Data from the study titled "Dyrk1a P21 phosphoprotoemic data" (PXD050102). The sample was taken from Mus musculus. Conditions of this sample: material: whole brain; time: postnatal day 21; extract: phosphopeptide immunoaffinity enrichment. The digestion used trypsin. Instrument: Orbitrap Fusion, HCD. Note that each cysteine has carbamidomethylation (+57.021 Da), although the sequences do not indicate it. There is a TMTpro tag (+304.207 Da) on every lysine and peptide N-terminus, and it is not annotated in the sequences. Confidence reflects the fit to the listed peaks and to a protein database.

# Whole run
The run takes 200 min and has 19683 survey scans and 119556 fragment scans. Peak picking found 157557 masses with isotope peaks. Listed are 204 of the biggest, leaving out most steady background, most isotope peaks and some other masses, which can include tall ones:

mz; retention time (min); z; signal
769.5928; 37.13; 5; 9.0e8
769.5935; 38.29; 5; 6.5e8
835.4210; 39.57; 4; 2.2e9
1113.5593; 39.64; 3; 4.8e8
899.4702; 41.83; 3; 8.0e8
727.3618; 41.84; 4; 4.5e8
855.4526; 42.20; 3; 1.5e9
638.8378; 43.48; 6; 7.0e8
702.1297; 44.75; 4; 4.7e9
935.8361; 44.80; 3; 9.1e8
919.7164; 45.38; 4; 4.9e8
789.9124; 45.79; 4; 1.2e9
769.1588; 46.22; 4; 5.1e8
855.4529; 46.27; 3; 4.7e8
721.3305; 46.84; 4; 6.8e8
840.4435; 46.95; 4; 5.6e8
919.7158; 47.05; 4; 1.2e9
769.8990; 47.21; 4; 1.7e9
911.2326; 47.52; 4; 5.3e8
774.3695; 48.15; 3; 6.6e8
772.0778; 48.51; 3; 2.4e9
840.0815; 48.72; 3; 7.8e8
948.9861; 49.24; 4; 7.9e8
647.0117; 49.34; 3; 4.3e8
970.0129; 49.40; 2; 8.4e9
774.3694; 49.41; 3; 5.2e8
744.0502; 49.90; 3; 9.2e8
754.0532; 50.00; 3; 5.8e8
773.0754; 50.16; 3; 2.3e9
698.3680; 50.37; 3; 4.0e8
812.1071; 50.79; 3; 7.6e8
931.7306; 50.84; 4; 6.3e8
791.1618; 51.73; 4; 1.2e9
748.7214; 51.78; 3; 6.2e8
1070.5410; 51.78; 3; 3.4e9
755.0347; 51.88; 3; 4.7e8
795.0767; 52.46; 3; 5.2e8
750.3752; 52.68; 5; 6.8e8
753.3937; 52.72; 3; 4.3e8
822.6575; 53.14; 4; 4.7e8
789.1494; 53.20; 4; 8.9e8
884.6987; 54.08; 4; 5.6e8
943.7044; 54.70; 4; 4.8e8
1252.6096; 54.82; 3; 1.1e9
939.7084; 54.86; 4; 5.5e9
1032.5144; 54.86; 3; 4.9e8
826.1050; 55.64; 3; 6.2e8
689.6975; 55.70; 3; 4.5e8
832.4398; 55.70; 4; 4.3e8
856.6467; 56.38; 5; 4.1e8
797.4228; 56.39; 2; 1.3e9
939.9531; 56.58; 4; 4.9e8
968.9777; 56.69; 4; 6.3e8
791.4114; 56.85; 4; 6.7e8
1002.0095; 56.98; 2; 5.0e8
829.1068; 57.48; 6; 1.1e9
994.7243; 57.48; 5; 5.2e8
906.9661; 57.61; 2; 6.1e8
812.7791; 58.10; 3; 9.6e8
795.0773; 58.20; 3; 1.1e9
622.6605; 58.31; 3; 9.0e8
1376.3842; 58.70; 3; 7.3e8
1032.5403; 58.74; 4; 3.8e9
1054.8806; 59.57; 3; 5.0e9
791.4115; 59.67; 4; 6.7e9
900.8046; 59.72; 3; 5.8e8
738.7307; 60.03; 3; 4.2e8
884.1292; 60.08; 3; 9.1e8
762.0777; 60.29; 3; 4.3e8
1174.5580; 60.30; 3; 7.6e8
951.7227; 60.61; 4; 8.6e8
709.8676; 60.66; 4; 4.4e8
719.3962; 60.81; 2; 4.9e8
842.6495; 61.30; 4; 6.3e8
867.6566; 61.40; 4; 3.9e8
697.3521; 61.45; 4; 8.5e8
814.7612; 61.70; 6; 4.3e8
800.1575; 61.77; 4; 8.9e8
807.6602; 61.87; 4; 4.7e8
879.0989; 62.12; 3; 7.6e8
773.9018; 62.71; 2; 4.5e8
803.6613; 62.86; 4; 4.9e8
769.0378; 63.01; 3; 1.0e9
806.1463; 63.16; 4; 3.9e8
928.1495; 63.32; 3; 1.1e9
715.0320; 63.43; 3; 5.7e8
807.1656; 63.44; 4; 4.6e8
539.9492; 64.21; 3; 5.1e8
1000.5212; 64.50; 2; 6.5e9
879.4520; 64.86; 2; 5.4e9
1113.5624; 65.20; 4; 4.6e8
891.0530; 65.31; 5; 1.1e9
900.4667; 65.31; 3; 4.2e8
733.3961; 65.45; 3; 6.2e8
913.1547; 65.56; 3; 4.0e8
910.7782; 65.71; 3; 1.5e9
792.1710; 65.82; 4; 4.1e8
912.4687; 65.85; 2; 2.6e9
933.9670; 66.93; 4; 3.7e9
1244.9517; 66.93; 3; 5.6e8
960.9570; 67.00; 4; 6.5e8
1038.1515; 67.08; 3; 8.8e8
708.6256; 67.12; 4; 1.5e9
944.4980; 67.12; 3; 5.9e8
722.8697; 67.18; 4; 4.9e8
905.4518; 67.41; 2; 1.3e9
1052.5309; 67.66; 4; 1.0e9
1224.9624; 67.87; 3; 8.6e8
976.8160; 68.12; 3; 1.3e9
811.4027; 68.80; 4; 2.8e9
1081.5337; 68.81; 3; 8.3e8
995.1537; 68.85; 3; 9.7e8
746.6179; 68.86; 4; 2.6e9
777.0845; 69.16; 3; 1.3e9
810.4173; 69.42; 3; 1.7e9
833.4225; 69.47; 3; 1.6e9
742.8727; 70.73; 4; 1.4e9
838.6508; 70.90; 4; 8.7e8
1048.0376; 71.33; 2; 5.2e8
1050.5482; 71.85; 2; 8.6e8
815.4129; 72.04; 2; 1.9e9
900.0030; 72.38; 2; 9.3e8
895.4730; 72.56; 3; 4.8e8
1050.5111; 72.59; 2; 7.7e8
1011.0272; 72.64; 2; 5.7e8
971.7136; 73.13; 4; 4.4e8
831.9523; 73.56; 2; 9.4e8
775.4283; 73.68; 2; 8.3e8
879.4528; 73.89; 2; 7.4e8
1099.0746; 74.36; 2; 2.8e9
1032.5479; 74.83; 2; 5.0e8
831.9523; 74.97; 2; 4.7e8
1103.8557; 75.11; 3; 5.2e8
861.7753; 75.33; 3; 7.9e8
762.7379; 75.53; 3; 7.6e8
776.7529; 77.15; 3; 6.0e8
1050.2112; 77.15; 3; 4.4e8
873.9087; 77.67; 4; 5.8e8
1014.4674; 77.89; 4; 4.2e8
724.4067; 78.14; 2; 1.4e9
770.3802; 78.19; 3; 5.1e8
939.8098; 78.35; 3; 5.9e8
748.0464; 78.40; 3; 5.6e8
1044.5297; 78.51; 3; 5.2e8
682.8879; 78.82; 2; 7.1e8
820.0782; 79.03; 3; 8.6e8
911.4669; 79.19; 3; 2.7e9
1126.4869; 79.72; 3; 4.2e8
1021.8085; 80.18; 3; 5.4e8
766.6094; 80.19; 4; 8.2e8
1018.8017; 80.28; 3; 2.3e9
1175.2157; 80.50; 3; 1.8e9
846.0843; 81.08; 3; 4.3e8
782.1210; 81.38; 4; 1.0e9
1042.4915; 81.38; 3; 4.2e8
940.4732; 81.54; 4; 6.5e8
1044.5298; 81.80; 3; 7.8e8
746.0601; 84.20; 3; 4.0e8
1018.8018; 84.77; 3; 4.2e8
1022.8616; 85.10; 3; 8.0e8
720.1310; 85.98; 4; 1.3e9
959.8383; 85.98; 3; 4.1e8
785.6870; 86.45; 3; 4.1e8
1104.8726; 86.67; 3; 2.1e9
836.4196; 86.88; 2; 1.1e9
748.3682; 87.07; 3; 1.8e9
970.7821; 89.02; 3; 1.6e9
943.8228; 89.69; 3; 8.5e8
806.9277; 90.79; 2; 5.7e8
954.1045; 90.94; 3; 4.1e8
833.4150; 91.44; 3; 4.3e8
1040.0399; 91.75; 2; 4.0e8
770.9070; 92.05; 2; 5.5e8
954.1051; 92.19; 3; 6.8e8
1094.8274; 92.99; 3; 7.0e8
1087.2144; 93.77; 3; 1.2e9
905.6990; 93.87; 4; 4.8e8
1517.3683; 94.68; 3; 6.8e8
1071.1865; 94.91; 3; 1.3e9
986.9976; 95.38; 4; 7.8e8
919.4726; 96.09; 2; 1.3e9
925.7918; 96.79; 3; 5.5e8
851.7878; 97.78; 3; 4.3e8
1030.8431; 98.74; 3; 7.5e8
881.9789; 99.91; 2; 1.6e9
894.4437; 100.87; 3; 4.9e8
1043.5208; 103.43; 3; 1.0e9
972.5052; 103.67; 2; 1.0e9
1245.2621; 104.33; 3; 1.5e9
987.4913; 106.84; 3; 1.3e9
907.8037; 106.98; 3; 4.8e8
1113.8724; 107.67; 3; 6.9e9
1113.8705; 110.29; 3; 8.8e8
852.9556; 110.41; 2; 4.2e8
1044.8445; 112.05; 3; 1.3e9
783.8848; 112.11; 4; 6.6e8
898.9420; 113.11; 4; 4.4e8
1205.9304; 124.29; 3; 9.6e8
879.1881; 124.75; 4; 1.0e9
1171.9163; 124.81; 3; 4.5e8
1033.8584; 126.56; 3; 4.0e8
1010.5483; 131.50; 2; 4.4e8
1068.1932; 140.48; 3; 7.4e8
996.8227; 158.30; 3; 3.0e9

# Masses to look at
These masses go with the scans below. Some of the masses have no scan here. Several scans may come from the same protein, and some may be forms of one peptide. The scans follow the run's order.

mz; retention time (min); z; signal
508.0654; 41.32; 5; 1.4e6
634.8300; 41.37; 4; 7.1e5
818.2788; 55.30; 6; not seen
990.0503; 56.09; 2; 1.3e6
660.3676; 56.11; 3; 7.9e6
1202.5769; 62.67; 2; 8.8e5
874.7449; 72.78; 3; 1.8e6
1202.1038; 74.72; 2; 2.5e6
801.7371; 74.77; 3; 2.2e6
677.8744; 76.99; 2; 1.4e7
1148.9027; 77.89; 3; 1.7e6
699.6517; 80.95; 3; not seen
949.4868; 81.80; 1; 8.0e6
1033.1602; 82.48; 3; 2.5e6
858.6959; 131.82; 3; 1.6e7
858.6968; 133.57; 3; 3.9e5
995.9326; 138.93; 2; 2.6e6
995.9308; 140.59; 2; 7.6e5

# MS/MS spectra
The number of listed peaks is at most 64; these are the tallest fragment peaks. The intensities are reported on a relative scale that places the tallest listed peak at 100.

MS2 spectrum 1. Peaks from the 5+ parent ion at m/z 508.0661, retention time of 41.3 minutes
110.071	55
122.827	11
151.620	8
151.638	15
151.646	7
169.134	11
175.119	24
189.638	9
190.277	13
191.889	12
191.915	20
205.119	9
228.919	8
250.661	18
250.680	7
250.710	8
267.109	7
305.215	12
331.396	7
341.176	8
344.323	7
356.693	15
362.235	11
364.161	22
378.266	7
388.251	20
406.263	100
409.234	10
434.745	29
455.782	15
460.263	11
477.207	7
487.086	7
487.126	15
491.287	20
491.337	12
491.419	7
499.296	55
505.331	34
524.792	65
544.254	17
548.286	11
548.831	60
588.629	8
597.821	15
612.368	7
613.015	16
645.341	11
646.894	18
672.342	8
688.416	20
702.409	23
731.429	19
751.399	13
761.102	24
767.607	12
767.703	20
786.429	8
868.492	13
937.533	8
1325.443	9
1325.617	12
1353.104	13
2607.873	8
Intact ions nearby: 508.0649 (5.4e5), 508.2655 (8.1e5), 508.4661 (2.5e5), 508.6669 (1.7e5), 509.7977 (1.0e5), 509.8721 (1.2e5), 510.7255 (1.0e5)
Peak annotations: y1 +R = 175.12 | y3 +PH = 409.23 | y3^2 = 205.12 | y6^2 +SKS[Phospho] = 548.29 | y7^2 +V = 597.82 | b1 +T = 406.26 | b2 +V = 505.33 | b4 +PE = 731.43 | b5 +H = 868.49 | b5^2 = 434.75 | y5-H3PO4^2 = 455.78 | y6-H3PO4^2 = 499.30 | y7-H3PO4^2 = 548.83 | y9-H3PO4^2 = 646.89 | b7-H3PO4^2 = 524.79 | a1 = 378.27 | internal EH = 267.11 | internal PEH = 364.16 | imm(H) = 110.07 | intact tag = 305.22
Possible identities:
#1 TVPEHPT[Phospho]PVVSKS[Phospho]PHR | confident, 98%
From: Inward rectifier potassium channel 13 (Kcnj13, P86046)

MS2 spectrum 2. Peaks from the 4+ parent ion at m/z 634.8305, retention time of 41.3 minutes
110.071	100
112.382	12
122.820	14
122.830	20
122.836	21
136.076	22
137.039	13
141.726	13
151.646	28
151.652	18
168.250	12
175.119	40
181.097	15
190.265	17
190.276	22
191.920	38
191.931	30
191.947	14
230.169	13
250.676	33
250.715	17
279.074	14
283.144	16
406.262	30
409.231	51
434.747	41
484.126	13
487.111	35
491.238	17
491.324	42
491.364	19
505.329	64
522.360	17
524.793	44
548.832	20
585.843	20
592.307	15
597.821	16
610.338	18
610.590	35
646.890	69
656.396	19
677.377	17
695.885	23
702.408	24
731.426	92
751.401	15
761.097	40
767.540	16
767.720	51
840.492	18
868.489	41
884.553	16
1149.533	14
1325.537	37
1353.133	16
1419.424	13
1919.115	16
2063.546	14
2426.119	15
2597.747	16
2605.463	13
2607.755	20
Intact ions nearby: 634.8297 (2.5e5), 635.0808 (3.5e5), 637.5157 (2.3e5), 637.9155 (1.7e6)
The same neutral mass as scan 1, at another charge and at about the same time. The peaks in common include that scan's b1, b2, b4, b5, b5^2, y1, y3 and y7^2.
Peak annotations: y1 +R = 175.12 | y3 +PH = 409.23 | y7^2 = 597.82 | y9^2 +PV = 695.89 | b1 +T = 406.26 | b2 +V = 505.33 | b4 +PE = 731.43 | b5 +H = 868.49 | b5^2 = 434.75 | y7-H3PO4^2 = 548.83 | y9-H3PO4^2 = 646.89 | b7-H3PO4^2 = 524.79 | a5 = 840.49 | parent-H3PO4^4 = 610.34 | imm(H) = 110.07 | parent-H3PO4^4 iso1 = 610.59
Possible identities:
#1 TVPEHPT[Phospho]PVVSKS[Phospho]PHR | fairly confident, 85%
#2 TVPEHPT[Phospho]PVVS[Phospho]KSPHR | doubtful, 15%
Too few site-determining ions to place the modification firmly.
From: Inward rectifier potassium channel 13 (Kcnj13, P86046)

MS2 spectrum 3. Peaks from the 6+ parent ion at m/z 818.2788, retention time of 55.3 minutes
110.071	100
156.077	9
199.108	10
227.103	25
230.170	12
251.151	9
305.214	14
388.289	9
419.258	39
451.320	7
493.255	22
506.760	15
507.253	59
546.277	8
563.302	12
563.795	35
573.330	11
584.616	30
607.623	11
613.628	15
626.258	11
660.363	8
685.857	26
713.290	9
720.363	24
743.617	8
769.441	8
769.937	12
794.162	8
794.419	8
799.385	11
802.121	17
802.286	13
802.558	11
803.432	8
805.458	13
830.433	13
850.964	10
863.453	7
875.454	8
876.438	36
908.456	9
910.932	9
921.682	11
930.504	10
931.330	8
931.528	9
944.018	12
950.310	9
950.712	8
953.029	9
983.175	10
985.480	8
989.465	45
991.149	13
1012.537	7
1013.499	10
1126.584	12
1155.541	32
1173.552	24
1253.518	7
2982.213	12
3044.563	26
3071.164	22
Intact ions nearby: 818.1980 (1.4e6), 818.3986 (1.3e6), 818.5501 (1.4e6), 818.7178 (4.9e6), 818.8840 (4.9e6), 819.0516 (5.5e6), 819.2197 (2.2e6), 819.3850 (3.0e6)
Peak annotations: none
Possible identities: no peptide assigned

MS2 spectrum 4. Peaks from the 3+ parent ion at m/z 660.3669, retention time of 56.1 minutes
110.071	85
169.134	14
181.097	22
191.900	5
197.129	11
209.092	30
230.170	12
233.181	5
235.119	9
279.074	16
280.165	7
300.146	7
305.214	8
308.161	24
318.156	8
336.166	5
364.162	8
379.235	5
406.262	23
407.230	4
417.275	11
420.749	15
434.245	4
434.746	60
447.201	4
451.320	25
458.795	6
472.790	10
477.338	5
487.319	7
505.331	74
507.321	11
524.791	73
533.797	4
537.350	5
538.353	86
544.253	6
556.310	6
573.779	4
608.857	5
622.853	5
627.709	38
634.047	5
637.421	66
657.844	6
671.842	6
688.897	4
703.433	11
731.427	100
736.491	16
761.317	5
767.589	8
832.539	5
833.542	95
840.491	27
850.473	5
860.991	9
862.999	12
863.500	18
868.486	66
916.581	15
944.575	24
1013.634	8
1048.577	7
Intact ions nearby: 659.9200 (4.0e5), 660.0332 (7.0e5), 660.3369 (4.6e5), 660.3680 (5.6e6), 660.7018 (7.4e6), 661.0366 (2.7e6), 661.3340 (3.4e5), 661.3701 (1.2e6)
Compared with scan 2, this peptide measures about 557.21 Da lighter. The peaks in common include that scan's b1, b2, b4, b5 and b5^2. Moved by the same mass, divided by the ion's charge: scan 2's y9^2 to 417.28 (y5^2 here).
Peak annotations: y1 +K = 451.32 | y2 +S = 538.35 | y3 +V = 637.42 | y4 +V = 736.49 | y5 +P = 833.54 | y5^2 = 417.28 | y7^2 +PT[Phospho] = 556.31 | b1 +T = 406.26 | b2 +V = 505.33 | b4 +PE = 731.43 | b5 +H = 868.49 | b5^2 = 434.75 | b7^2 +PT[Phospho] = 573.78 | b9^2 +PV = 671.84 | y6-H3PO4 = 916.58 | y6-H3PO4^2 = 458.80 | y7-H3PO4 = 1013.63 | y7-H3PO4^2 = 507.32 | y10-H3PO4^2 = 688.90 | b2-H2O = 487.32 | b5-H2O = 850.47 | b7-H3PO4 = 1048.58 | b7-H3PO4^2 = 524.79 | b9-H3PO4^2 = 622.85 | a2 = 477.34 | a4 = 703.43 | a5 = 840.49 | parent-H3PO4^3 = 627.71 | internal VP-CO = 169.13 | internal VP = 197.13 | internal HP = 235.12 | internal PT[Phospho] = 279.07 | internal PEH = 364.16 | imm(H) = 110.07 | intact tag = 305.21
Possible identities:
#1 TVPEHPT[Phospho]PVVSK | confident, 99%
From: Inward rectifier potassium channel 13 (Kcnj13, P86046)

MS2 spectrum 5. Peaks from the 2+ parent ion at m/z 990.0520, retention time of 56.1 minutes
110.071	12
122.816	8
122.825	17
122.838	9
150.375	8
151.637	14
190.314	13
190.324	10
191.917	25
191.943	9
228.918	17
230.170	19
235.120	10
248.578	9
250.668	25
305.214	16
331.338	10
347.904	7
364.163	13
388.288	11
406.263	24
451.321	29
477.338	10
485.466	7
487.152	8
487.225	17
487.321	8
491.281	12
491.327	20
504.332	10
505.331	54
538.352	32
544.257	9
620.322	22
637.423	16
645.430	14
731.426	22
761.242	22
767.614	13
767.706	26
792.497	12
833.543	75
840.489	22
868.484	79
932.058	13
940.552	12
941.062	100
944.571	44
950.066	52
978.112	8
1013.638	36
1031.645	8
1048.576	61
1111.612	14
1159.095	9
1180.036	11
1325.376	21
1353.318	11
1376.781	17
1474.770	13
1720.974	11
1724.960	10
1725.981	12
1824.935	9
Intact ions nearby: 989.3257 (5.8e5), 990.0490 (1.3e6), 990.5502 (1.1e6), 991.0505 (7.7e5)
The same neutral mass as scan 4, in a different charge state and at about the same time. The peaks in common include that scan's b1, b2, b4, b5, y1, y2, y3 and y5.
Peak annotations: y1 +K = 451.32 | y2 +S = 538.35 | y3 +V = 637.42 | y5 +PV = 833.54 | y7 +PT[Phospho] = 1111.61 | y10 +PEH = 1474.77 | b1 +T = 406.26 | b2 +V = 505.33 | b4 +PE = 731.43 | b5 +H = 868.48 | y7-H3PO4 = 1013.64 | y10-H3PO4 = 1376.78 | b2-H2O = 487.32 | b7-H3PO4 = 1048.58 | a2 = 477.34 | a5 = 840.49 | parent-H3PO4^2 = 941.06 | internal HP = 235.12 | internal PEH = 364.16 | imm(H) = 110.07 | intact tag = 305.21
Possible identities:
#1 TVPEHPT[Phospho]PVVSK | confident, 99%
From: Inward rectifier potassium channel 13 (Kcnj13, P86046)

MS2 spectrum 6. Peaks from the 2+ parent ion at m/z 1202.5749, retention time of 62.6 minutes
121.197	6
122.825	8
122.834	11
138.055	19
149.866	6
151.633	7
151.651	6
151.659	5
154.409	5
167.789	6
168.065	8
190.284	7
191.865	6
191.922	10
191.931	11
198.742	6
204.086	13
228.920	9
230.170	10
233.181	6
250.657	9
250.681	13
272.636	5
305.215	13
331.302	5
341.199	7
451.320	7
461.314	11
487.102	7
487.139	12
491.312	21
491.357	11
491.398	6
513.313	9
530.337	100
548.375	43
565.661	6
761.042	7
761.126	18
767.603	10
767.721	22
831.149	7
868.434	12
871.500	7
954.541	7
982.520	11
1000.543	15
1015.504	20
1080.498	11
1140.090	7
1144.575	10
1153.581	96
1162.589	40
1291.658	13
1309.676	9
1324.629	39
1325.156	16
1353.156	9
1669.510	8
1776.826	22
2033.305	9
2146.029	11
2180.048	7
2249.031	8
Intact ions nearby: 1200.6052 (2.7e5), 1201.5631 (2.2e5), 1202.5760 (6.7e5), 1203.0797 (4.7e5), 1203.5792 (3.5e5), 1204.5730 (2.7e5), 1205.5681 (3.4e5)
Peak annotations: y1 +K = 451.32 | y2 +P = 548.38 | y4 +CC = 868.43 | y5 +F = 1015.50 | y8 +PPD = 1324.63 | y12 = 1776.83 | b1 +R = 461.31 | b6 = 1080.50 | b2-H3PO4 = 530.34 | b6-H3PO4 = 982.52 | b9-H3PO4 = 1291.66 | parent-H3PO4^2 = 1153.58 | intact tag = 305.22
Possible identities:
#1 RS[Phospho]PPEEPPDFCCPK | confident, 99%
From: NF-kappa-B essential modulator (Ikbkg, O88522)

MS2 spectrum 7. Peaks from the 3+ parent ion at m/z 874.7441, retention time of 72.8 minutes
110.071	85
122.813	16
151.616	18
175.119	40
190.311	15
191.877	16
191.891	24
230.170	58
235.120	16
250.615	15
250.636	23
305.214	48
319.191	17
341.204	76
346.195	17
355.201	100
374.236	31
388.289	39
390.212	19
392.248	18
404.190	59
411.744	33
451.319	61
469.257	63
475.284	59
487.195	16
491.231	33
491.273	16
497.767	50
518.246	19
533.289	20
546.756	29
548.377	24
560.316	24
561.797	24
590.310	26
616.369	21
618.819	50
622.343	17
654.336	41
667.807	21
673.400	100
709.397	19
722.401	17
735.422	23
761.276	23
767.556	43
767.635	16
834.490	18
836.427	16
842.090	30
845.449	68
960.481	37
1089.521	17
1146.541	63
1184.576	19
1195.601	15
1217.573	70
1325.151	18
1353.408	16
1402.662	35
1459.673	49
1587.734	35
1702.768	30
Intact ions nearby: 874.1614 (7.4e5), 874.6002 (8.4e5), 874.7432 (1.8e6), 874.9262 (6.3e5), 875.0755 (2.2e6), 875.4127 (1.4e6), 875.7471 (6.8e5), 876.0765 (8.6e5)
Peak annotations: y1 +R = 175.12 | y4 +GSA = 390.21 | y6 +GL = 560.32 | y7 +L = 673.40 | y9 +GD = 845.45 | y10 +D = 960.48 | y11 +E = 1089.52 | y12 +G = 1146.54 | y13 +A = 1217.57 | y16 +GGA = 1402.66 | y17 +G = 1459.67 | y19 +GA = 1587.73 | y20 +D = 1702.77 | b4^2 = 404.19 | b6^2 +LD = 518.25 | b7^2 +G = 546.76 | b11^2 = 667.81 | b2-H3PO4 = 475.28 | b4-H3PO4 = 709.40 | b4-H3PO4^2 = 355.20 | b5-H3PO4^2 = 411.74 | b6-H3PO4^2 = 469.26 | b7-H3PO4^2 = 497.77 | b8-H3PO4^2 = 533.29 | b9-H3PO4^2 = 561.80 | b10-H3PO4^2 = 590.31 | b11-H3PO4^2 = 618.82 | b12-H3PO4^2 = 654.34 | parent-H3PO4^3 = 842.09 | internal PH = 235.12 | imm(H) = 110.07 | intact tag = 305.21
Possible identities:
#1 S[Phospho]TPHLDGAGGGAAGEDGDLGLGSAR | tentative, 60%
#2 ST[Phospho]PHLDGAGGGAAGEDGDLGLGSAR | tentative, 40%
Too few site-determining ions to place the modification firmly.
From: Leucine-rich repeat and fibronectin type III domain-containing protein 1 (Lrfn1, Q2WF71)

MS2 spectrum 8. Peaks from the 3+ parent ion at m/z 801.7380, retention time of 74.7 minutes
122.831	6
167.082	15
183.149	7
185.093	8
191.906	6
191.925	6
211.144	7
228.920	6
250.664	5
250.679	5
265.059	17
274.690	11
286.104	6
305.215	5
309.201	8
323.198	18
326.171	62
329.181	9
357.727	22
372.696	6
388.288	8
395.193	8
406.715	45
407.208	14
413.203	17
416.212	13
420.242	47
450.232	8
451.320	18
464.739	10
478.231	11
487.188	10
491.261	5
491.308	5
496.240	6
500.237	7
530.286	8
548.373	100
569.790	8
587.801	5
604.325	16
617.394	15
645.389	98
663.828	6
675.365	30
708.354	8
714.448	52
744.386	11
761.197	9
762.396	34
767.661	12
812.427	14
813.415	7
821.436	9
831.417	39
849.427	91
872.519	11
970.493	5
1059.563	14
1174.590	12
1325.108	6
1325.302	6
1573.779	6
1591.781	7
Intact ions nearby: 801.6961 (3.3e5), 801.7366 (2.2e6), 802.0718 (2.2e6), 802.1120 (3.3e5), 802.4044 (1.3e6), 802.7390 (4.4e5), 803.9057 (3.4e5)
Peak annotations: y1 +K = 451.32 | y2 +P = 548.37 | y2^2 = 274.69 | y4 +PS[Phospho] = 812.43 | y4^2 = 406.72 | y5^2 +S = 450.23 | y6 +A = 970.49 | b1 +D = 420.24 | b3 +PS = 604.33 | b4 +A = 675.37 | b5 +S = 762.40 | b6 +S = 849.43 | b8 +PL = 1059.56 | b9 +D = 1174.59 | b14 = 1591.78 | y3-H3PO4 = 617.39 | y3-H3PO4^2 = 309.20 | y4-H3PO4 = 714.45 | y4-H3PO4^2 = 357.73 | y6-H3PO4 = 872.52 | b5-H2O = 744.39 | b6-H2O = 831.42 | b14-H2O = 1573.78 | a6 = 821.44 | internal PS-H2O = 167.08 | internal PL-CO = 183.15 | internal PS = 185.09 | internal PL = 211.14 | internal PS[Phospho] = 265.06 | internal PLD = 326.17 | internal SPLD = 413.20 | intact tag = 305.22
Possible identities:
#1 DPSASSPLDSTAASPS[Phospho]PK | confident, 99%
From: Voltage-dependent T-type calcium channel subunit alpha (Cacna1g, Q5SUF7)

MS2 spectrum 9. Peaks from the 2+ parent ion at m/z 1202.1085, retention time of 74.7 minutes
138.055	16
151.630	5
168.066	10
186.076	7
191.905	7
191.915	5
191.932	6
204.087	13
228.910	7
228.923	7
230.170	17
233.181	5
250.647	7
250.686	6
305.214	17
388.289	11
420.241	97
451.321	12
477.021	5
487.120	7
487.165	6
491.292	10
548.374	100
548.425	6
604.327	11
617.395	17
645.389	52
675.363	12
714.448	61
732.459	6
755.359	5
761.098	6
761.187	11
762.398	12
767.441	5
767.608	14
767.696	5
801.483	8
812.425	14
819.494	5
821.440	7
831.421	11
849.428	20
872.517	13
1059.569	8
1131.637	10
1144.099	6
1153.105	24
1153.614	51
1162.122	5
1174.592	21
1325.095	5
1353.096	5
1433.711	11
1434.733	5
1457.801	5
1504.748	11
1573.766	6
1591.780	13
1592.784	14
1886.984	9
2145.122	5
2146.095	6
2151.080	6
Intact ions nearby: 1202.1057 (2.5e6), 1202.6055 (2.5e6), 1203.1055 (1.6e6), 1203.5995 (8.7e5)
The same neutral mass as scan 8, in a different charge state and at about the same time. The peaks in common include that scan's b5, b6, b8, b9, b14, y1, y2 and y4.
Peak annotations: y1 +K = 451.32 | y2 +P = 548.37 | y4 +PS[Phospho] = 812.43 | b1 +D = 420.24 | b3 +PS = 604.33 | b4 +A = 675.36 | b5 +S = 762.40 | b6 +S = 849.43 | b8 +PL = 1059.57 | b9 +D = 1174.59 | b12 +STA = 1433.71 | b13 +A = 1504.75 | b14 +S = 1591.78 | y3-H3PO4 = 617.40 | y4-H3PO4 = 714.45 | y5-H3PO4 = 801.48 | y6-H3PO4 = 872.52 | y9-H3PO4 = 1131.64 | b6-H2O = 831.42 | b14-H2O = 1573.77 | parent-H3PO4^2 = 1153.11 | intact tag = 305.21 | parent-H3PO4^2 iso1 = 1153.61 | b14 iso1 = 1592.78
Possible identities:
#1 DPSASSPLDSTAASPS[Phospho]PK | confident, 99%
From: Voltage-dependent T-type calcium channel subunit alpha (Cacna1g, Q5SUF7)

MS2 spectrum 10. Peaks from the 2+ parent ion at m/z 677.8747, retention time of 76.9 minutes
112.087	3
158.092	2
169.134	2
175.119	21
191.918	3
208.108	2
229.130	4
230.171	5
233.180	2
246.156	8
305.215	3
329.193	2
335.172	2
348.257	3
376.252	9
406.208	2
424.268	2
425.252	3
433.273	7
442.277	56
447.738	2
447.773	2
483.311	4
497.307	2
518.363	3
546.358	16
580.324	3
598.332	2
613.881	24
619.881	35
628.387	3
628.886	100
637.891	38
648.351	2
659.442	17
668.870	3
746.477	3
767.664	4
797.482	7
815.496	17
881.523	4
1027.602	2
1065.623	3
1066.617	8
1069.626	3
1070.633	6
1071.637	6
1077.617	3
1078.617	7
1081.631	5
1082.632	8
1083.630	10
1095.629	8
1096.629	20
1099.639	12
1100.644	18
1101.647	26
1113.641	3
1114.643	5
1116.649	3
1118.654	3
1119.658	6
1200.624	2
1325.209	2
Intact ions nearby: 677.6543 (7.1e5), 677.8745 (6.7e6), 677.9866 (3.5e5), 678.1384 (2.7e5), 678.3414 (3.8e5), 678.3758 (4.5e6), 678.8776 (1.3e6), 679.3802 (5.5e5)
Peak annotations: y1 +R = 175.12 | y2 +A = 246.16 | y4 +PV = 442.28 | b1 +A = 376.25 | b2 +G = 433.27 | b3 +L = 546.36 | b4 +L = 659.44 | b5 +S = 746.48 | y1-NH3 = 158.09 | y2-NH3 = 229.13 | y4-H2O = 424.27 | y4-NH3 = 425.25 | y6-H3PO4 = 598.33 | y9-H3PO4 = 881.52 | b6-H3PO4 = 815.50 | a1 = 348.26 | a3 = 518.36 | parent-H3PO4^2 = 628.89 | parent-H2O^2 = 668.87 | imm(R-NH3) = 112.09 | intact tag = 305.22
Possible identities:
#1 AGLLSS[Phospho]PVAR | confident, 99%
From: Voltage-dependent T-type calcium channel subunit alpha (Cacna1g, Q5SUF7)

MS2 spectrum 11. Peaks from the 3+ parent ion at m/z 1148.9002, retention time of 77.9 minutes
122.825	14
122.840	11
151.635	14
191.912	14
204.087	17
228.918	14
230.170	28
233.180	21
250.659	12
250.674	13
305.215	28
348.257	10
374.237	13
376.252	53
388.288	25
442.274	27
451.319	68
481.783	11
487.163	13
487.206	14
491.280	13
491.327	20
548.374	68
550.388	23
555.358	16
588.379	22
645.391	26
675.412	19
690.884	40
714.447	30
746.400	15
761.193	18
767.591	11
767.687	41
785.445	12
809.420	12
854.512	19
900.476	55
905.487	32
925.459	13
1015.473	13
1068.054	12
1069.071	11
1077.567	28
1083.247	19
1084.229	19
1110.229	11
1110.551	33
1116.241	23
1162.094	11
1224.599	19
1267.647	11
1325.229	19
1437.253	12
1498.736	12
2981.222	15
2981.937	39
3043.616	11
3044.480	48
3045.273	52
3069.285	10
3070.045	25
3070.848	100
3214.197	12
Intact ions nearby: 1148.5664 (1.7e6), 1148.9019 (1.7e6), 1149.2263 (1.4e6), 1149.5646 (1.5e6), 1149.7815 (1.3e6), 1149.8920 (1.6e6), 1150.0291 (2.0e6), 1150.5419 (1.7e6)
Peak annotations: y1 +K = 451.32 | y2 +P = 548.37 | b1 +A = 376.25 | b5 = 746.40 | b8^2 +SKD = 690.88 | b13^2 = 905.49 | b16^2 +PLD = 1068.05 | b18^2 +ST = 1162.09 | y4-H3PO4 = 714.45 | b21-H3PO4^2 = 1267.65 | a1 = 348.26 | internal KDP = 645.39 | intact tag = 305.22
Possible identities:
#1 APASDSKDPSASSPLDSTAAS[Phospho]PS[Phospho]PK via the M+1 peak | fairly confident, 85%
#2 something else | doubtful, 15%
From: Voltage-dependent T-type calcium channel subunit alpha (Cacna1g, Q5SUF7)

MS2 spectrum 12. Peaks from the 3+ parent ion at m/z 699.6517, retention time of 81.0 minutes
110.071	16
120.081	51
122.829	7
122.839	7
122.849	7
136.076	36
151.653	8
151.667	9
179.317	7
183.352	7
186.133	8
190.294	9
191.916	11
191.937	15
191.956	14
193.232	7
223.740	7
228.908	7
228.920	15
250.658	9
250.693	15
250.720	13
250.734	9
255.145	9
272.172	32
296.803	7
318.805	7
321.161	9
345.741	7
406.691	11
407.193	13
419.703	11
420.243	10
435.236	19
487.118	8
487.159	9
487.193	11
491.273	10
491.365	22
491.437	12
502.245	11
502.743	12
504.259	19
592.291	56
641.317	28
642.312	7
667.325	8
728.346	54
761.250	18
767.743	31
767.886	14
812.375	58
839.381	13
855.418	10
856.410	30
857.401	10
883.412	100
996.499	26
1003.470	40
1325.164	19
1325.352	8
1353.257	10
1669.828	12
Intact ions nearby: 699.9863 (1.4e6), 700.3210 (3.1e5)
Peak annotations: y2 +PR = 272.17 | y3 +Y = 435.24 | b1 +D = 420.24 | b3 +GD = 592.29 | b5 +YG = 812.38 | b6 +A = 883.41 | b7 +L = 996.50 | y2-NH3 = 255.15 | y4-H3PO4 = 504.26 | y5-H3PO4 = 641.32 | y5-H3PO4^2 = 321.16 | y6-H3PO4 = 728.35 | y7-H3PO4 = 856.41 | y8-H3PO4 = 1003.47 | y8-H3PO4^2 = 502.25 | a6 = 855.42 | imm(H) = 110.07 | imm(F) = 120.08 | imm(Y) = 136.08 | y8-H3PO4^2 iso1 = 502.74
Possible identities:
#1 DGDYGALFQSHS[Phospho]YPR | confident, 99%
From: Leucine-rich repeat and fibronectin type III domain-containing protein 1 (Lrfn1, Q2WF71)

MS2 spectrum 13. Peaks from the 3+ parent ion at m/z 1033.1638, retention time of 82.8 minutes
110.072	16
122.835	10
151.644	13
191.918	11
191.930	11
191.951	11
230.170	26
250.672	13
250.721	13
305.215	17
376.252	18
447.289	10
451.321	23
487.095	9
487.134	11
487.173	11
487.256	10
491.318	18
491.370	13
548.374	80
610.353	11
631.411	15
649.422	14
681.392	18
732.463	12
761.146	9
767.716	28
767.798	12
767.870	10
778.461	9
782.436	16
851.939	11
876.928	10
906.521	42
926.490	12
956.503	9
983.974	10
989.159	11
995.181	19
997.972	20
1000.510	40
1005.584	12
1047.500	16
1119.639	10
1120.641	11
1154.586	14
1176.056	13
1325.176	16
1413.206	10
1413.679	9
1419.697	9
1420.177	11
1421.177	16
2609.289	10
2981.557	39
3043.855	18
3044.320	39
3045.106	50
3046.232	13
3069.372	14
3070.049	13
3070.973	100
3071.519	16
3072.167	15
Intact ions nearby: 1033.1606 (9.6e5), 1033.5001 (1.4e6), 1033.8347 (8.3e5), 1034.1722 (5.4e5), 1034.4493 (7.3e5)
Peak annotations: y1 +K = 451.32 | y2 +P = 548.37 | y3 +T = 649.42 | y4 +E = 778.46 | y6 +GA = 906.52 | y7 +V = 1005.58 | y8 +N = 1119.64 | b1 +A = 376.25 | b2 +A = 447.29 | b3 +Y = 610.35 | b4 +A = 681.39 | b5 +T = 782.44 | b7 +SG = 926.49 | b9 +PM = 1154.59 | y3-H2O = 631.41 | b16-H3PO4^2 = 997.97 | b17-H3PO4^2 = 1047.50 | b20-H3PO4^2 = 1176.06 | parent-H3PO4^3 = 1000.51 | imm(H) = 110.07 | intact tag = 305.22 | y8 iso1 = 1120.64
Possible identities:
#1 AAYATSGPMYLS[Phospho]DHENVGAETPK | fairly confident, 95%
From: ELKS/Rab6-interacting/CAST family member 1 (Erc1, Q99MI1)

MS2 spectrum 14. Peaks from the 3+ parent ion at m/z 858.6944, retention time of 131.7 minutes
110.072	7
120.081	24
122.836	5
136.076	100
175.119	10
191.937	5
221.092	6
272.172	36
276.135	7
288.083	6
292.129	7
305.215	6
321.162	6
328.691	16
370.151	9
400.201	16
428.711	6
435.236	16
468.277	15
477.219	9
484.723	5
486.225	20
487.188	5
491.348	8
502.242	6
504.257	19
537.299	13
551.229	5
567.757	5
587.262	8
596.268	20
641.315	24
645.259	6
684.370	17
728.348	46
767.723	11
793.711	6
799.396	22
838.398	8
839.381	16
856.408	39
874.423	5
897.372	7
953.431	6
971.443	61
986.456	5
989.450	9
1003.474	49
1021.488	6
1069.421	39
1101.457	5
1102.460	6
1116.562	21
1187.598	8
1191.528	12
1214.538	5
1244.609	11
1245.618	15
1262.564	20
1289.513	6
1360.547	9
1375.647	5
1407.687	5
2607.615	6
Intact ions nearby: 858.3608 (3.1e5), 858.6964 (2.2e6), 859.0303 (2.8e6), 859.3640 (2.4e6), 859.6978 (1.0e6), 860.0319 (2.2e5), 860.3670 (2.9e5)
Against scan 12, this peptide measures about 477.13 Da heavier. Recurring here: scan 12's y2 and y3. Shifted by that mass: scan 12's b1 to 897.37 (b4 here), b3 to 1069.42 (b6 here), b5 to 1289.51 (b8 here), b6 to 1360.55 (b9 here).
Peak annotations: y1 +R = 175.12 | y2 +P = 272.17 | y3 +Y = 435.24 | y5^2 +HS[Phospho] = 370.15 | y8 +FQS = 1101.46 | y8^2 = 551.23 | y9 +L = 1214.54 | b1 +Y = 468.28 | b4 +S[Phospho]FD = 897.37 | b6 +GD = 1069.42 | b8 +YG = 1289.51 | b9 +A = 1360.55 | y4-H3PO4 = 504.26 | y5-H3PO4 = 641.32 | y5-H3PO4^2 = 321.16 | y6-H3PO4 = 728.35 | y7-H3PO4^2 = 428.71 | y8-H3PO4 = 1003.47 | y8-H3PO4^2 = 502.24 | y9-H3PO4 = 1116.56 | y10-H3PO4 = 1187.60 | y11-H3PO4 = 1244.61 | y12-H3PO4 = 1407.69 | b2-H3PO4 = 537.30 | b3-H3PO4 = 684.37 | b4-H3PO4 = 799.40 | b6-H3PO4 = 971.44 | b8-H3PO4 = 1191.53 | b9-H3PO4 = 1262.56 | b10-H3PO4 = 1375.65 | internal YG = 221.09 | internal FQ = 276.14 | internal DGD = 288.08 | internal YGA = 292.13 | imm(H) = 110.07 | imm(F) = 120.08 | imm(Y) = 136.08 | intact tag = 305.22 | y8 iso1 = 1102.46 | y11-H3PO4 iso1 = 1245.62
Possible identities:
#1 YS[Phospho]FDGDYGALFQSHS[Phospho]YPR | confident, 99%
From: Leucine-rich repeat and fibronectin type III domain-containing protein 1 (Lrfn1, Q2WF71)

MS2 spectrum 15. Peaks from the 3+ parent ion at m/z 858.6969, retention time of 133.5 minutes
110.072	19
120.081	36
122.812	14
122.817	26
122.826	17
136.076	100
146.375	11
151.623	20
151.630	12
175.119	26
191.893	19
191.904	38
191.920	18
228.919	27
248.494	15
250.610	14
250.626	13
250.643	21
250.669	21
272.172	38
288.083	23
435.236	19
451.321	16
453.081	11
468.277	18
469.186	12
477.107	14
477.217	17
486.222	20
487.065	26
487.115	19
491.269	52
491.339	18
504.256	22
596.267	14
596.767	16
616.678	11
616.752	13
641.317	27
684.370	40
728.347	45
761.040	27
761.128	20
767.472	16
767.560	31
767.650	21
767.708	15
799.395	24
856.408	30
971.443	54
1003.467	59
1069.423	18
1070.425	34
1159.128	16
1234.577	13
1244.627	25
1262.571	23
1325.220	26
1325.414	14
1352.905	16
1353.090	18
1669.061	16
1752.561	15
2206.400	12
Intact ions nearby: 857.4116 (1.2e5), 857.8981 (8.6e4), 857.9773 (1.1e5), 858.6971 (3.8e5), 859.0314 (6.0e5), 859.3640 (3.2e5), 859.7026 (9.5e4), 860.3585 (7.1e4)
The same precursor as scan 14, but 2 min later. Shared peaks include scan 14's b1, b6, y1, y2 and y3.
Peak annotations: y1 +R = 175.12 | y2 +P = 272.17 | y3 +Y = 435.24 | b1 +Y = 468.28 | b6 = 1069.42 | b15^2 = 1070.43 | y4-H3PO4 = 504.26 | y5-H3PO4 = 641.32 | y6-H3PO4 = 728.35 | y7-NH3^2 = 469.19 | y8-H3PO4 = 1003.47 | y11-H3PO4 = 1244.63 | b3-H3PO4 = 684.37 | b4-H3PO4 = 799.40 | b6-H3PO4 = 971.44 | b9-H3PO4 = 1262.57 | internal DGD = 288.08 | imm(H) = 110.07 | imm(F) = 120.08 | imm(Y) = 136.08
Possible identities:
#1 YS[Phospho]FDGDYGALFQSHS[Phospho]YPR | confident, 99%
From: Leucine-rich repeat and fibronectin type III domain-containing protein 1 (Lrfn1, Q2WF71)

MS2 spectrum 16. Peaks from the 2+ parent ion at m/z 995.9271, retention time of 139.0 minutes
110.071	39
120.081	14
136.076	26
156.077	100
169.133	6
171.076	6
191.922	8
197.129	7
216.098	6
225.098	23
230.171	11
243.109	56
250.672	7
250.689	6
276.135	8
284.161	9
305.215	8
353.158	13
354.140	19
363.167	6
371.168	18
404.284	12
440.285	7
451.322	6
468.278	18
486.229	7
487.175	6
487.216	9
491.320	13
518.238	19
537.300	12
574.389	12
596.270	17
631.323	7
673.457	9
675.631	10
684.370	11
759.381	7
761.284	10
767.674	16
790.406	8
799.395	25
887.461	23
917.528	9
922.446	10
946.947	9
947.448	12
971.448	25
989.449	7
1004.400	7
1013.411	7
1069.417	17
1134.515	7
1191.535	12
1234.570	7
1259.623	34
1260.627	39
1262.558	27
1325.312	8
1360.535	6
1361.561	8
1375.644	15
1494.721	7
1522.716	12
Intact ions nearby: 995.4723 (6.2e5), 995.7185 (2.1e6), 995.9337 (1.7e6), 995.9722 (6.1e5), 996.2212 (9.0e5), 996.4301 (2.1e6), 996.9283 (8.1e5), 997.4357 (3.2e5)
Against scan 14, this peptide measures about 583.22 Da lighter. The peaks in common include that scan's b1, b6 and b9. Shifted by that mass: that scan's y8 to 518.24 (y4 here), y9 to 631.32 (y5 here).
Peak annotations: y1 +H = 156.08 | y2 +S = 243.11 | y3 +Q = 371.17 | y4 +F = 518.24 | y5 +L = 631.32 | y7 +GA = 759.38 | y8 +Y = 922.45 | b1 +Y = 468.28 | b6 = 1069.42 | b9 +YGA = 1360.54 | y2-H2O = 225.10 | y3-H2O = 353.16 | y3-NH3 = 354.14 | b2-H3PO4 = 537.30 | b3-H3PO4 = 684.37 | b4-H3PO4 = 799.40 | b6-H3PO4 = 971.45 | b7-H3PO4 = 1134.52 | b8-H3PO4 = 1191.54 | b9-H3PO4 = 1262.56 | b10-H3PO4 = 1375.64 | b11-H3PO4 = 1522.72 | a1 = 440.29 | parent-H3PO4^2 = 946.95 | internal QS = 216.10 | internal FQ = 276.14 | internal FQS = 363.17 | imm(H) = 110.07 | imm(F) = 120.08 | imm(Y) = 136.08 | intact tag = 305.22 | parent-H3PO4^2 iso1 = 947.45
Possible identities:
#1 YS[Phospho]FDGDYGALFQSH | confident, 99%
From: Leucine-rich repeat and fibronectin type III domain-containing protein 1 (Lrfn1, Q2WF71)

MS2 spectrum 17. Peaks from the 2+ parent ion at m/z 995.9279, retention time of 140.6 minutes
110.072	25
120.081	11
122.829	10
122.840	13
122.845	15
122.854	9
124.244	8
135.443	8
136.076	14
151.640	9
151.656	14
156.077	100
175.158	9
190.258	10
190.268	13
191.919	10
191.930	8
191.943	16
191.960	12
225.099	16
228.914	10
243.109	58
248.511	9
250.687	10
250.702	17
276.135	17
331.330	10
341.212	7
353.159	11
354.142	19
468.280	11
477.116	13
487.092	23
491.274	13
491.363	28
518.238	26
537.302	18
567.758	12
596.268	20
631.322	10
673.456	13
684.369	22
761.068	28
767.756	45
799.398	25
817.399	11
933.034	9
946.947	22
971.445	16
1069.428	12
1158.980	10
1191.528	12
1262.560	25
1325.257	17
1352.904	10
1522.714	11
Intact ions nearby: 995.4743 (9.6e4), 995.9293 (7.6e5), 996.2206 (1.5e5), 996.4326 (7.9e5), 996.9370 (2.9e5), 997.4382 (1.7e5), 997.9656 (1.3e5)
Same precursor as scan 16, but 2 min later. The peaks in common include scan 16's b1, b6, y1, y2, y4 and y5.
Peak annotations: y1 +H = 156.08 | y2 +S = 243.11 | y4 +FQ = 518.24 | y5 +L = 631.32 | b1 +Y = 468.28 | b6 = 1069.43 | y2-H2O = 225.10 | y3-H2O = 353.16 | y3-NH3 = 354.14 | b2-H3PO4 = 537.30 | b3-H3PO4 = 684.37 | b4-H3PO4 = 799.40 | b6-H3PO4 = 971.45 | b8-H3PO4 = 1191.53 | b9-H3PO4 = 1262.56 | b11-H3PO4 = 1522.71 | parent-H3PO4^2 = 946.95 | internal FQ = 276.14 | imm(H) = 110.07 | imm(F) = 120.08 | imm(Y) = 136.08
Possible identities:
#1 YS[Phospho]FDGDYGALFQSH | confident, 99%
From: Leucine-rich repeat and fibronectin type III domain-containing protein 1 (Lrfn1, Q2WF71)

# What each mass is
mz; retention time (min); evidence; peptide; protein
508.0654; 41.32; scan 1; TVPEHPT[Phospho]PVVSKS[Phospho]PHR; Kcnj13
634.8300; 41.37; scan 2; TVPEHPT[Phospho]PVVSKS[Phospho]PHR (site uncertain); Kcnj13
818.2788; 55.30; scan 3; unknown; -
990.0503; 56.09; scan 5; TVPEHPT[Phospho]PVVSK; Kcnj13
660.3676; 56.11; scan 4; TVPEHPT[Phospho]PVVSK; Kcnj13
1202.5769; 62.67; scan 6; RS[Phospho]PPEEPPDFCCPK; Ikbkg
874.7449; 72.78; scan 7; S[Phospho]TPHLDGAGGGAAGEDGDLGLGSAR (site uncertain); Lrfn1
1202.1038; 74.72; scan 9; DPSASSPLDSTAASPS[Phospho]PK; Cacna1g
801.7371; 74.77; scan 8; DPSASSPLDSTAASPS[Phospho]PK; Cacna1g
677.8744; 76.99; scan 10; AGLLSS[Phospho]PVAR; Cacna1g
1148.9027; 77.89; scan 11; APASDSKDPSASSPLDSTAAS[Phospho]PS[Phospho]PK via the M+1 peak; Cacna1g
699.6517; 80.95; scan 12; DGDYGALFQSHS[Phospho]YPR; Lrfn1
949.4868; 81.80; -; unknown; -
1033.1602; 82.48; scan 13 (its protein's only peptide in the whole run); AAYATSGPMYLS[Phospho]DHENVGAETPK; Erc1 (rests on one peptide)
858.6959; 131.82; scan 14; YS[Phospho]FDGDYGALFQSHS[Phospho]YPR; Lrfn1
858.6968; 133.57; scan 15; YS[Phospho]FDGDYGALFQSHS[Phospho]YPR; Lrfn1
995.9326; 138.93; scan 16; YS[Phospho]FDGDYGALFQSH; Lrfn1
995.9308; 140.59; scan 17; YS[Phospho]FDGDYGALFQSH; Lrfn1

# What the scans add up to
- Scans 1, 2, 4 and 5: 2 peptides of Inward rectifier potassium channel 13 (Kcnj13, P86046). These scans cover residues 321-336 of its 360 residues.
- Scans 7, 12, 14, 15, 16 and 17: 4 peptides of Leucine-rich repeat and fibronectin type III domain-containing protein 1 (Lrfn1, Q2WF71). These scans cover residues 699-716 and 726-750 of its 766 residues.
- Scans 8, 9, 10 and 11: 3 peptides of Voltage-dependent T-type calcium channel subunit alpha (Cacna1g, Q5SUF7). These scans cover residues 462-471 and 2339-2363 of its 2381 residues.